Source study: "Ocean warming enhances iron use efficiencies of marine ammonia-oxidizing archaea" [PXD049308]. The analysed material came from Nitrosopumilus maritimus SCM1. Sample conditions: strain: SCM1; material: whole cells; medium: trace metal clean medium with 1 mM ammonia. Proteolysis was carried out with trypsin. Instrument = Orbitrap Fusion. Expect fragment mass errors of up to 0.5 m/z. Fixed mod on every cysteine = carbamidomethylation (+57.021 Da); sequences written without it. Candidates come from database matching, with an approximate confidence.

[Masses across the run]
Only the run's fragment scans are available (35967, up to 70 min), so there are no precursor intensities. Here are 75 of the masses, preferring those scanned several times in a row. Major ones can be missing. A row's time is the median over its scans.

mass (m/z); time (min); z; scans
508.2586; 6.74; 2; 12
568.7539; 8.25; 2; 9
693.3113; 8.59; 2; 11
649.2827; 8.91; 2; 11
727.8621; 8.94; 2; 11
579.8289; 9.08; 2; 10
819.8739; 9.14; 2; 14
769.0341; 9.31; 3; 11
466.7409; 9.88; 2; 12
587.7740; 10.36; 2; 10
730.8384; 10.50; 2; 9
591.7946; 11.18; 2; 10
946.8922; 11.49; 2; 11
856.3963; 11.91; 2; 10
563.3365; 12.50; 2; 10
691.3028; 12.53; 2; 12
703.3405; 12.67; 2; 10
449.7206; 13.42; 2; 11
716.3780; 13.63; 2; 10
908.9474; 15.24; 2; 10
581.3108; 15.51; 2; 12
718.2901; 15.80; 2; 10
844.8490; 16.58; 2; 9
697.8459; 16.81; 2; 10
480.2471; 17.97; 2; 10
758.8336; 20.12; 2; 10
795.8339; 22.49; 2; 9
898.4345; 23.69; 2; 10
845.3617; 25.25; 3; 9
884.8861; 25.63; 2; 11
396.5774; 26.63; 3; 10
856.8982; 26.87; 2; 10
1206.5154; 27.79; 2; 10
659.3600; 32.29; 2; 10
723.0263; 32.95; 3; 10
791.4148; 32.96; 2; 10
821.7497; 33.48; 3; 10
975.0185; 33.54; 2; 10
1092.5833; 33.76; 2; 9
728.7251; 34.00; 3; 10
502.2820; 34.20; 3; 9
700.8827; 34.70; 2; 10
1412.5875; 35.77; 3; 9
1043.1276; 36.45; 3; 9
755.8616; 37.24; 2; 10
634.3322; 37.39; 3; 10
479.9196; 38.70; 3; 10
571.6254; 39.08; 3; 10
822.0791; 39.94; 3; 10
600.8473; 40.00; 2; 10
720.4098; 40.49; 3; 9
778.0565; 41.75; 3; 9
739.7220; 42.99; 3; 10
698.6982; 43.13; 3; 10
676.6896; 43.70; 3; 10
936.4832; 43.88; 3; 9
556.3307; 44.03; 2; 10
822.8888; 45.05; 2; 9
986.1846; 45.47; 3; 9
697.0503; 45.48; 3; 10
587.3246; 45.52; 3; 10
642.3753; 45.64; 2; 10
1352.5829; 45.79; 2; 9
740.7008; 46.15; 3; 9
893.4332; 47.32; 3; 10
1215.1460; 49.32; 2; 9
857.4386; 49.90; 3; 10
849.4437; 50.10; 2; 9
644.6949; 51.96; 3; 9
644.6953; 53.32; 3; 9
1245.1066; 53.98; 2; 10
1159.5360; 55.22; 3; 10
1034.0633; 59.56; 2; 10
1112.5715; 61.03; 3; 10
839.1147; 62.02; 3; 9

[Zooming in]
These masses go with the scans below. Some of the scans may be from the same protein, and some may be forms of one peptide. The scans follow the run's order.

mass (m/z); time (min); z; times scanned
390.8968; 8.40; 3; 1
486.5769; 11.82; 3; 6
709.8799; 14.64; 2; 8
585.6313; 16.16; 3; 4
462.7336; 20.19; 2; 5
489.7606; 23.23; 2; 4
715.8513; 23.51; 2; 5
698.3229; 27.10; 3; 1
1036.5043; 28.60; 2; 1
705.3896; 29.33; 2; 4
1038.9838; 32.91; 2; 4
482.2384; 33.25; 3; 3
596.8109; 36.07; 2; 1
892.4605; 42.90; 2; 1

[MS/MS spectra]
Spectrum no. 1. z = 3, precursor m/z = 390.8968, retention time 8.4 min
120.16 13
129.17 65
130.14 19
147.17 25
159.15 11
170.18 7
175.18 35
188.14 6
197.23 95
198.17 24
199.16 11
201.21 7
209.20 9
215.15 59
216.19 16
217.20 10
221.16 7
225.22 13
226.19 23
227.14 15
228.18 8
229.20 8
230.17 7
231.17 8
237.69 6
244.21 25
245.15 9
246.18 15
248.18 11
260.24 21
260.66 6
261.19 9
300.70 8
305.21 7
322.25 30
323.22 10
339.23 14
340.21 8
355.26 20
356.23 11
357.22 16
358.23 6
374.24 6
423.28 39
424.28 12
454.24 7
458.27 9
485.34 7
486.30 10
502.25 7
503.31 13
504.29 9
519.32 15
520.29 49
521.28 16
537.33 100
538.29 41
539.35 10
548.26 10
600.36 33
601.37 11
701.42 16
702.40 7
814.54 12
Annotation: 129.17 -> y1-H2O; 600.36 -> y5; 147.17 -> y1; 357.22 -> b3; 701.42 -> y6; 246.18 -> y2; 339.23 -> b3-H2O; 503.31 -> y4; 814.54 -> y7; 601.37 -> y5 iso1; 486.30 -> y4-NH3; 300.70 -> y5^2; 702.40 -> y6 iso1; 201.21 -> a2; 454.24 -> b8-H2O^2; 485.34 -> y4-H2O; 374.24 -> y3
Rank 1: IDKLTPEQVK (99%)
Source protein: Adenosylhomocysteinase (Nmar_0964, A9A2E9)

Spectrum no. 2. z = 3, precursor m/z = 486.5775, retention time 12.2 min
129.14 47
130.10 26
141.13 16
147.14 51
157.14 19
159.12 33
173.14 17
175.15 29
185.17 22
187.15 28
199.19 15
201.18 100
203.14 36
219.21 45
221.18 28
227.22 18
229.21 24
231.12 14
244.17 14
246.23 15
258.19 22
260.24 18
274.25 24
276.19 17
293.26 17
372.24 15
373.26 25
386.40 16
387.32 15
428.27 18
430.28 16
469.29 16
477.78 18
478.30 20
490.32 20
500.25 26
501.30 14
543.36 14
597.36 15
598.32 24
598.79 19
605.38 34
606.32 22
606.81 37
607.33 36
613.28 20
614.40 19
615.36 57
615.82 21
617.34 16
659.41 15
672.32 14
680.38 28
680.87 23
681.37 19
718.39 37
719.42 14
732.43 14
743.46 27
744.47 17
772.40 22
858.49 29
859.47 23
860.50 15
Annotation: 615.36 -> y5; 147.14 -> y1; 129.14 -> y1-H2O; 500.25 -> y4-H2O; 598.32 -> y5-NH3; 428.27 -> b4; 260.24 -> y2; 372.24 -> y3-NH3; 597.36 -> y5-H2O or b6-NH3; 543.36 -> b5; 244.17 -> b2
Rank 1: KDLADADNPEELK (85%)
Source protein: Carboxyl transferase (Nmar_0272, A9A340)

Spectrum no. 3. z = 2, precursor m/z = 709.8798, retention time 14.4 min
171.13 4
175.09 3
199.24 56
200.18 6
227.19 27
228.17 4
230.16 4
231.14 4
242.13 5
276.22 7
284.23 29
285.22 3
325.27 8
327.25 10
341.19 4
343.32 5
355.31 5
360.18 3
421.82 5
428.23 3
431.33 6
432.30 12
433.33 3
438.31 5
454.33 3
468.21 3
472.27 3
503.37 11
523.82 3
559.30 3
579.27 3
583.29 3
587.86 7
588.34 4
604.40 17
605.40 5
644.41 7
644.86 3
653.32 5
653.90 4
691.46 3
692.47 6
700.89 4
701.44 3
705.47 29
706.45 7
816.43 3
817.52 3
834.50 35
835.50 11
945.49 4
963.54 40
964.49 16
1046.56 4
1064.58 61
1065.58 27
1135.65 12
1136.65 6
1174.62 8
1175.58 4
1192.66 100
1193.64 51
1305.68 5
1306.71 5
Annotation: 1192.66 -> y12; 1064.58 -> y10; 199.24 -> a2; 1193.64 -> y12 iso1; 963.54 -> y9; 834.50 -> y8; 284.23 -> b3; 705.47 -> y7; 227.19 -> b2; 1065.58 -> y10 iso1; 604.40 -> y6; 964.49 -> y9 iso1; 1135.65 -> y11; 432.30 -> y4; 835.50 -> y8 iso1; 503.37 -> y5; 327.25 -> a4; 1174.62 -> y12-H2O; 706.45 -> y7 iso1; 276.22 -> y2; 1136.65 -> y11 iso1; 1305.68 -> y13; 355.31 -> b4; 605.40 -> y6 iso1; 1306.71 -> y13 iso1; 438.31 -> b5-H2O; 1046.56 -> y10-H2O; 700.89 -> parent-H2O^2; 945.49 -> y9-H2O; 816.43 -> y8-H2O; 433.33 -> y4 iso1; 175.09 -> y1
Rank 1: ILGATEETTAGVTR (99%)
Source protein: Adenosylhomocysteinase (Nmar_0964, A9A2E9)

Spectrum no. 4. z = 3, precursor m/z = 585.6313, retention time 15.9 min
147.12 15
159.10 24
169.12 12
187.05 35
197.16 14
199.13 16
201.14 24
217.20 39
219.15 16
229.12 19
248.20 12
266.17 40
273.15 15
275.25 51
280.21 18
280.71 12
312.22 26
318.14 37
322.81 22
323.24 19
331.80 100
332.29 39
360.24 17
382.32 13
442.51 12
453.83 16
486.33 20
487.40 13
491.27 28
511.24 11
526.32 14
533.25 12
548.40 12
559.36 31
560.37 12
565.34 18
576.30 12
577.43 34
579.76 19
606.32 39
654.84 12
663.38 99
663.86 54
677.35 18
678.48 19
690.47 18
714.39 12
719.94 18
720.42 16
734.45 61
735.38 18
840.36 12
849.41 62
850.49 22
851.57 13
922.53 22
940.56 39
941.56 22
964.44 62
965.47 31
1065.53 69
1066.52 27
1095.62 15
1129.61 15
Annotation: 1065.53 -> y10; 849.41 -> y8; 964.44 -> y9; 734.45 -> y7; 266.17 -> b2; 606.32 -> y5; 577.43 -> b5; 965.47 -> y9 iso1; 559.36 -> b5-H2O; 491.27 -> y4; 1066.52 -> y10 iso1; 850.49 -> y8 iso1; 579.76 -> parent-H2O^3; 735.38 -> y7 iso1; 690.47 -> b6; 677.35 -> y6; 360.24 -> y3; 453.83 -> b8^2; 147.12 -> y1; 248.20 -> b2-H2O; 533.25 -> y10^2; 511.24 -> b9^2
Rank 1: HKPTILTDDGADMNVK (99%)
Source protein: Adenosylhomocysteinase (Nmar_0964, A9A2E9)

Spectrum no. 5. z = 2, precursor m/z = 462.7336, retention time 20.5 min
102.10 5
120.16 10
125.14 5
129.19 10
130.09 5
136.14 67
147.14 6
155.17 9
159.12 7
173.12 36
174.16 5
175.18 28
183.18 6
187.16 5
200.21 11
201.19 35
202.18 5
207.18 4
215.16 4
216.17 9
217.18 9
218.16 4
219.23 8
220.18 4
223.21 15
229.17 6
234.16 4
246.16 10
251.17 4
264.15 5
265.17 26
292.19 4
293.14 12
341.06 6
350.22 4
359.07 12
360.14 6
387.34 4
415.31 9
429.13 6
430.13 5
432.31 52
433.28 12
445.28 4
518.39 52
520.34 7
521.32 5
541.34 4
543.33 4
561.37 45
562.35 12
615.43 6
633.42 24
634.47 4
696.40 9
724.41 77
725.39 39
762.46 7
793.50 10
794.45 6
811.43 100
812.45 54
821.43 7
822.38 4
Annotation: 811.43 -> y6; 724.41 -> y5; 136.14 -> imm. Y; 812.45 -> y6 iso1; 432.31 -> y3; 561.37 -> y4; 725.39 -> y5 iso1; 173.12 -> a2; 201.19 -> b2; 175.18 -> y1; 433.28 -> y3 iso1; 562.35 -> y4 iso1; 793.50 -> y6-H2O; 246.16 -> y2; 415.31 -> y3-NH3; 159.12 -> imm. W; 229.17 -> y2-NH3; 183.18 -> b2-H2O; 543.33 -> y4-H2O
Rank 1: LSYEWAR (99%)
Source protein: Adenosylhomocysteinase (Nmar_0964, A9A2E9)

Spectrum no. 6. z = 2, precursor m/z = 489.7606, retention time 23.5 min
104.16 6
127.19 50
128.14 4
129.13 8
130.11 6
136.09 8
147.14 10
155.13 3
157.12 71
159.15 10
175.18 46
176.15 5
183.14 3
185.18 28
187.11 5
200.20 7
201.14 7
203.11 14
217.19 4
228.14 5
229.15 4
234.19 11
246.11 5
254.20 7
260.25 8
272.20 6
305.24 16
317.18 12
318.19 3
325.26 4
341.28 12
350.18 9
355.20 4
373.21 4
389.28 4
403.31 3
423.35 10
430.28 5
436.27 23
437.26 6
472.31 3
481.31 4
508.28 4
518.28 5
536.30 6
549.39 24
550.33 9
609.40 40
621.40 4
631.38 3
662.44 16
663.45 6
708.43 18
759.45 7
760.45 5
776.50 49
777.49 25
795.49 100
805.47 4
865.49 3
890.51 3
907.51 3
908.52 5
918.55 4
Annotation: 776.50 -> y7; 175.18 -> a2; 185.18 -> b2-H2O; 777.49 -> y7 iso1; 549.39 -> y5; 436.27 -> y4; 305.24 -> y3; 662.44 -> y6; 203.11 -> b2; 317.18 -> b3; 234.19 -> y2; 147.14 -> y1; 550.33 -> y5 iso1; 129.13 -> y1-H2O; 759.45 -> y7-NH3; 104.16 -> imm. M; 663.45 -> y6 iso1; 437.26 -> y4 iso1; 760.45 -> y7-NH3 iso1; 430.28 -> b4; 217.19 -> y2-NH3; 907.51 -> y8; 890.51 -> y8-NH3
Rank 1: AMNLLMASK (99%)
Source protein: Adenosylhomocysteinase (Nmar_0964, A9A2E9)

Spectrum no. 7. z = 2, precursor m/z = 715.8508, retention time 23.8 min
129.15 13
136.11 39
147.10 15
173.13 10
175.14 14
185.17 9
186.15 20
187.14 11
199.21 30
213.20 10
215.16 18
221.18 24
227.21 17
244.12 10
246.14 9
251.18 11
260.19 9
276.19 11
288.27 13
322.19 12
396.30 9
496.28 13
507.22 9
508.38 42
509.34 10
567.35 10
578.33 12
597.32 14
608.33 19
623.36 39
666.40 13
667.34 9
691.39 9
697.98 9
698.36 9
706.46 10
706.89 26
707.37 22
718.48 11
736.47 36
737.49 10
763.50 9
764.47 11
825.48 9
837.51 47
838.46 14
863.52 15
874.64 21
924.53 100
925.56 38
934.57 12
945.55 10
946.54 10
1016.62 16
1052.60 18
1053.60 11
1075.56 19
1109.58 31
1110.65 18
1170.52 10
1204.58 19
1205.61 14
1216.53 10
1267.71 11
Annotation: 924.53 -> y8; 837.51 -> y7; 508.38 -> y4; 623.36 -> y5; 925.56 -> y8 iso1; 736.47 -> y6; 1109.58 -> y10; 706.89 -> parent-H2O^2; 221.18 -> b2; 1052.60 -> y9; 1110.65 -> y10 iso1; 175.14 -> y1; 838.46 -> y7 iso1; 288.27 -> y2; 322.19 -> b3; 1267.71 -> y12; 718.48 -> y6-H2O; 1053.60 -> y9 iso1; 737.49 -> y6 iso1; 509.34 -> y4 iso1; 507.22 -> b5
Rank 1: YGTGQSTIDGYLR (99%)
Source protein: Adenosylhomocysteinase (Nmar_0964, A9A2E9)

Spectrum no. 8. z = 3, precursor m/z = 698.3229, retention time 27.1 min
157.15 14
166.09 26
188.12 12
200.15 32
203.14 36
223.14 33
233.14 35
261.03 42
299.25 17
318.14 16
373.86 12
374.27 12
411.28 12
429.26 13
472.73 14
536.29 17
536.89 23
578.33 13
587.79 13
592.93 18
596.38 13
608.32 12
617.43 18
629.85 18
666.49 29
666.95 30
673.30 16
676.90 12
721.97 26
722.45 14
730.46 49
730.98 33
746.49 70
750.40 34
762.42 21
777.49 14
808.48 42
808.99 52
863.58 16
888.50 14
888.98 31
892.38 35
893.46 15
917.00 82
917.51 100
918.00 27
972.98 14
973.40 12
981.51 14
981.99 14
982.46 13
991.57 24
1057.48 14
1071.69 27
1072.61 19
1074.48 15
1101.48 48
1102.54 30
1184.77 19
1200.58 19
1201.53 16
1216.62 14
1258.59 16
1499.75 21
Annotation: 746.49 -> y7; 1101.48 -> b10; 750.40 -> b7-H2O; 1102.54 -> b10 iso1; 1200.58 -> b11; 1201.53 -> b11 iso1; 777.49 -> y14-H2O^2; 157.15 -> a2; 429.26 -> y4-H2O; 373.86 -> y7^2
Rank 1: ALEAHMDGFEVM[+15.9949]PMAQATK (45%) / ALEAHMDGFEVMPM[+15.9949]AQATK (10%)
Source protein: Adenosylhomocysteinase (Nmar_0964, A9A2E9), if the peptide is right

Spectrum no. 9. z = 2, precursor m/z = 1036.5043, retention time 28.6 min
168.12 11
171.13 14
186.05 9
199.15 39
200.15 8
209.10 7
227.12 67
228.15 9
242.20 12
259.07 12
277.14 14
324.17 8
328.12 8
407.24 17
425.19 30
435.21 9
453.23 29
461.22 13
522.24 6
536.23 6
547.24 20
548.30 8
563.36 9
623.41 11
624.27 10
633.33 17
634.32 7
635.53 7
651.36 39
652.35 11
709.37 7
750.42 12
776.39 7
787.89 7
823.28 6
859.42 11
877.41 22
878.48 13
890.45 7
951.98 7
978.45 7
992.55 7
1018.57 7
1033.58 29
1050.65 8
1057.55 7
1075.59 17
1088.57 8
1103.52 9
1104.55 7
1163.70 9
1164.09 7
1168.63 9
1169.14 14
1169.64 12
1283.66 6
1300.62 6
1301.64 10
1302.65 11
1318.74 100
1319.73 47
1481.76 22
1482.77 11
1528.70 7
Annotation: 651.36 -> y5; 1481.76 -> y12; 633.33 -> y5-H2O; 407.24 -> y3; 242.20 -> y2-H2O; 750.42 -> y6; 1482.77 -> y12 iso1; 652.35 -> y5 iso1; 563.36 -> a5; 1088.57 -> y9-H2O; 978.45 -> y8; 890.45 -> y15-H2O^2; 522.24 -> y4
Rank 1: [+42.0106]-MTKTSDEMKDLVEDFIK (70%) / MTK[+42.0106]TSDEMKDLVEDFIK (15%) / MTKTSDEMK[+42.0106]DLVEDFIK (5%)
Source protein: Uncharacterized protein (Nmar_0688, A9A495)

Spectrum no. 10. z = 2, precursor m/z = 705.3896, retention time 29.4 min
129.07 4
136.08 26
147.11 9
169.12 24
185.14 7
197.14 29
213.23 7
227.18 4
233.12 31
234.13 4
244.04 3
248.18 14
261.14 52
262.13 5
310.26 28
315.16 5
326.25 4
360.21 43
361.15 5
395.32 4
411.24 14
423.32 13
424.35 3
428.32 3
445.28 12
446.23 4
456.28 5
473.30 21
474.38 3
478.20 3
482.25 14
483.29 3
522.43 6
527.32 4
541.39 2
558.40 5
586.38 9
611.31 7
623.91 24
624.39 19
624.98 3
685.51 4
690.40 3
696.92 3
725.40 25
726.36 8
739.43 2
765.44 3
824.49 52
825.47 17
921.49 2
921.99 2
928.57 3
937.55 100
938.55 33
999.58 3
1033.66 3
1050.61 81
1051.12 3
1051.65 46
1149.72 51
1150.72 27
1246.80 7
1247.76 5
Annotation: 937.55 -> y8; 1050.61 -> y9; 261.14 -> b2; 824.49 -> y7; 1149.72 -> y10; 360.21 -> b3; 938.55 -> y8 iso1; 233.12 -> a2; 1150.72 -> y10 iso1; 725.40 -> y6; 623.91 -> y11^2; 473.30 -> b4; 825.47 -> y7 iso1; 248.18 -> y2; 411.24 -> y3; 482.25 -> y4; 445.28 -> a4; 147.11 -> y1; 586.38 -> b5; 726.36 -> y6 iso1; 611.31 -> y5; 456.28 -> b4-NH3; 361.15 -> b3 iso1; 558.40 -> a5; 129.07 -> y1-H2O; 685.51 -> b6; 474.38 -> b4 iso1; 999.58 -> b9; 483.29 -> y4 iso1; 928.57 -> b8; 1033.66 -> y9-NH3
Rank 1: YPVILVNEAYTK (99%)
Source protein: Adenosylhomocysteinase (Nmar_0964, A9A2E9)

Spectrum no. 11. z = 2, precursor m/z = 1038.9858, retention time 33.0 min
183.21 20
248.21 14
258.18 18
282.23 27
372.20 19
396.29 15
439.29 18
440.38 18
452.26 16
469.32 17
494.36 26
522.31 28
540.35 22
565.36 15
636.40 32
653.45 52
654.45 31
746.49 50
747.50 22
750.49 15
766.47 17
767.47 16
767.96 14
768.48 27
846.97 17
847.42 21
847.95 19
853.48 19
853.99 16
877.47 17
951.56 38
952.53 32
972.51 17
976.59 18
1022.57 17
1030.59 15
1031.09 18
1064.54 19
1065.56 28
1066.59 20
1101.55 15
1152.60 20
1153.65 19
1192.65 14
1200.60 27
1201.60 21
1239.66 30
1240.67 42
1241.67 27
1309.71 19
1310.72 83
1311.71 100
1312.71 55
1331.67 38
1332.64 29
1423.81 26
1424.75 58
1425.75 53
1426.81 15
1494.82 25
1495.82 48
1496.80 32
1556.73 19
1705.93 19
Annotation: 1424.75 -> y13; 1425.75 -> y13 iso1; 653.45 -> b6; 746.49 -> y7; 1331.67 -> b12; 1332.64 -> b12 iso1; 522.31 -> b5; 768.48 -> b7; 1200.60 -> b11; 494.36 -> a5; 747.50 -> y7 iso1; 1201.60 -> b11 iso1; 1309.71 -> y12; 976.59 -> y9; 972.51 -> b9; 877.47 -> y8; 846.97 -> y15^2; 750.49 -> b7-H2O; 1101.55 -> b10; 248.21 -> y2
Rank 1: ALEAHMDGFEVMPMAQATK (99%)
Source protein: Adenosylhomocysteinase (Nmar_0964, A9A2E9)

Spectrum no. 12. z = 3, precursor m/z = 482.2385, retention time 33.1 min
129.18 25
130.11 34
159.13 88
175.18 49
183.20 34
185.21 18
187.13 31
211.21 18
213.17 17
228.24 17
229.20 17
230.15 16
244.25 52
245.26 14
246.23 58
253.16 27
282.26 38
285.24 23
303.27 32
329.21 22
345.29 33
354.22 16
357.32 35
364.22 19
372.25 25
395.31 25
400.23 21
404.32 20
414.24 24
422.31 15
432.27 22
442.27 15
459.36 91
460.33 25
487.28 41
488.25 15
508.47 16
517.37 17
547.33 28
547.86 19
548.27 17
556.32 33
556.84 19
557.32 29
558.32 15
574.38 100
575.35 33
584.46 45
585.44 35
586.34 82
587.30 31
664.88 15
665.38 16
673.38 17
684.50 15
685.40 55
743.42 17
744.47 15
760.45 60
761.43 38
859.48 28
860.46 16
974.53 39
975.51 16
Annotation: 574.38 -> y5; 459.36 -> y4; 159.13 -> imm. W; 586.34 -> b5; 760.45 -> y6; 246.23 -> y2; 685.40 -> b6; 175.18 -> y1; 974.53 -> y8; 761.43 -> y6 iso1; 345.29 -> y3; 556.32 -> y9^2; 575.35 -> y5 iso1; 187.13 -> b2; 587.30 -> b5 iso1; 859.48 -> y7; 547.33 -> y9-H2O^2; 460.33 -> y4 iso1; 743.42 -> y6-NH3; 229.20 -> y2-NH3; 673.38 -> y11^2; 228.24 -> y2-H2O; 975.51 -> y8 iso1; 860.46 -> y7 iso1; 442.27 -> y4-NH3
Rank 1: VSFHDVWDNVAR (99%)
Source protein: Uncharacterized protein (Nmar_0688, A9A495)

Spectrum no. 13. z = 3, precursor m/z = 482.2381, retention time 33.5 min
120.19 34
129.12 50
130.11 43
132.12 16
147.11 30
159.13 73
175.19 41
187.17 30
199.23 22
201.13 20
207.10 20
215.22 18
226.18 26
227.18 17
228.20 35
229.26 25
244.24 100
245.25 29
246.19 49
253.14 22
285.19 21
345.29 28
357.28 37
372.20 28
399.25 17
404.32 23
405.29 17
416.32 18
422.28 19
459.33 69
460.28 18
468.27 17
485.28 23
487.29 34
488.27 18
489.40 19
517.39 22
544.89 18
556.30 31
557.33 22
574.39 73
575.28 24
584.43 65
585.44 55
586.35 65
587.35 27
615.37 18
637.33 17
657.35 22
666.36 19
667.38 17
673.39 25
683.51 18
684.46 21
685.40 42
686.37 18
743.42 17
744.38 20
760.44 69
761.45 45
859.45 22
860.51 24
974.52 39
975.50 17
The same precursor as scan 12 and at about the same time. Shared peaks include that scan's y3, y4, y5, y6, y7, y8, y9^2 and y11^2.
Annotation: 159.13 -> imm. W; 574.39 -> y5; 760.44 -> y6; 459.33 -> y4; 586.35 -> b5; 246.19 -> y2; 685.40 -> b6; 175.19 -> y1; 974.52 -> y8; 228.20 -> y2-H2O; 120.19 -> imm. F; 556.30 -> y9^2; 187.17 -> b2; 345.29 -> y3; 587.35 -> b5 iso1; 673.39 -> y11^2; 575.28 -> y5 iso1; 859.45 -> y7; 460.28 -> y4 iso1; 686.37 -> b6 iso1; 743.42 -> y6-NH3; 975.50 -> y8 iso1
Rank 1: VSFHDVWDNVAR (99%)
Source protein: Uncharacterized protein (Nmar_0688, A9A495)

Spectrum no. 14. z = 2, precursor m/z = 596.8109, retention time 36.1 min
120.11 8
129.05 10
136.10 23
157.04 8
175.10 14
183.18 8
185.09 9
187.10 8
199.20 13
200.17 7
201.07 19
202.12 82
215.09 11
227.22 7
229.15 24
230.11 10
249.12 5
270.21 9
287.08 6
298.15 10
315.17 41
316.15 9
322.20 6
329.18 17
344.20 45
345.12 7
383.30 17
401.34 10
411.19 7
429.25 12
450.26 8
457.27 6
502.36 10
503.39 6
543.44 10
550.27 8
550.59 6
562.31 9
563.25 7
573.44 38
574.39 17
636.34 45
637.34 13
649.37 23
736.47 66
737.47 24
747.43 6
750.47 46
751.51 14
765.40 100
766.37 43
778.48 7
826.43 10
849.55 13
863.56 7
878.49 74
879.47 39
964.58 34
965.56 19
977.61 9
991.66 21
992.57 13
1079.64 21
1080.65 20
Annotation: 765.40 -> y5; 202.12 -> b2; 878.49 -> y6; 636.34 -> y4; 766.37 -> y5 iso1; 315.17 -> b3; 879.47 -> y6 iso1; 991.66 -> y7; 383.30 -> y5^2; 175.10 -> y1; 992.57 -> y7 iso1; 637.34 -> y4 iso1; 298.15 -> b3-NH3; 185.09 -> b2-NH3; 120.11 -> imm. F; 450.26 -> y3; 157.04 -> y1-H2O; 411.19 -> b4-NH3; 747.43 -> y5-H2O; 322.20 -> y2; 287.08 -> a3
Rank 1: SNLIEWQFR (99%)
Source protein: Uncharacterized protein (Nmar_0688, A9A495)

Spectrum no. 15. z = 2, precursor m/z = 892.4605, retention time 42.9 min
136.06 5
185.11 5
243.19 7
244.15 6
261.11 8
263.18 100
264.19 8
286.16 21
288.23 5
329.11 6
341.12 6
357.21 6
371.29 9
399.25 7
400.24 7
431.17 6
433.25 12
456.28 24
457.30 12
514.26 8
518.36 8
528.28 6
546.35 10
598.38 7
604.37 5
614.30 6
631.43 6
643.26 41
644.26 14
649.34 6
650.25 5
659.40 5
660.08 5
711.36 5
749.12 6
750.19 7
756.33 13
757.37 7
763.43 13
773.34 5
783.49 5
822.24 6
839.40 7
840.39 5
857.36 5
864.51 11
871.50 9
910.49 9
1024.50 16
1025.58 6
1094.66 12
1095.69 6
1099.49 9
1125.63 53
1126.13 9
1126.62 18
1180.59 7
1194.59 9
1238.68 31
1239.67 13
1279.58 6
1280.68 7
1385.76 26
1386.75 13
Annotation: 1125.63 -> y10; 1238.68 -> y11; 1385.76 -> y12; 456.28 -> y4-H2O; 286.16 -> b3; 1024.50 -> y9; 1239.67 -> y11 iso1; 1386.75 -> y12 iso1; 763.43 -> y7; 864.51 -> y8; 546.35 -> b5; 371.29 -> a4; 518.36 -> a5; 399.25 -> b4; 1025.58 -> y9 iso1; 528.28 -> b5-H2O; 631.43 -> a6; 659.40 -> b6; 288.23 -> y2
Rank 1: LGDIFITCTGMTSVIR (99%)
Source protein: Adenosylhomocysteinase (Nmar_0964, A9A2E9)

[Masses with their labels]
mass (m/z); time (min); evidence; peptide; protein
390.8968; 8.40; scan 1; IDKLTPEQVK; Adenosylhomocysteinase (A9A2E9)
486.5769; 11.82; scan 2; KDLADADNPEELK; Carboxyl transferase (A9A340)
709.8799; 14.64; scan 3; ILGATEETTAGVTR; Adenosylhomocysteinase (A9A2E9)
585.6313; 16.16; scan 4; HKPTILTDDGADMNVK; Adenosylhomocysteinase (A9A2E9)
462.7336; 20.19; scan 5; LSYEWAR; Adenosylhomocysteinase (A9A2E9)
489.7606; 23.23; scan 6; AMNLLMASK; Adenosylhomocysteinase (A9A2E9)
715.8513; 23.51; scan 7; YGTGQSTIDGYLR; Adenosylhomocysteinase (A9A2E9)
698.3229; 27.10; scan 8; ALEAHMDGFEVM[+15.9949]PMAQATK (only a guess); Adenosylhomocysteinase (A9A2E9), if the peptide is right
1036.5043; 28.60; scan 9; [+42.0106]-MTKTSDEMKDLVEDFIK (site uncertain); Uncharacterized protein (A9A495)
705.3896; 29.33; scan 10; YPVILVNEAYTK; Adenosylhomocysteinase (A9A2E9)
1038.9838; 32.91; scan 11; ALEAHMDGFEVMPMAQATK; Adenosylhomocysteinase (A9A2E9)
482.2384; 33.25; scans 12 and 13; VSFHDVWDNVAR; Uncharacterized protein (A9A495)
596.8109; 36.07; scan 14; SNLIEWQFR; Uncharacterized protein (A9A495)
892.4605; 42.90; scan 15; LGDIFITCTGMTSVIR; Adenosylhomocysteinase (A9A2E9)

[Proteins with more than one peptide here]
- Scans 1, 3, 4, 5, 6, 7, 10, 11 and 15: 9 peptides of Adenosylhomocysteinase (Nmar_0964, A9A2E9). These scans cover residues 16-22, 116-131, 143-156, 168-179, 186-207, 242-276 and 399-408 of its 413 residues. Scan 8 may belong here too.
- Scans 9, 12, 13 and 14: 3 peptides of Uncharacterized protein (Nmar_0688, A9A495). These scans cover residues 1-17, 34-42 and 126-137 of its 170 residues.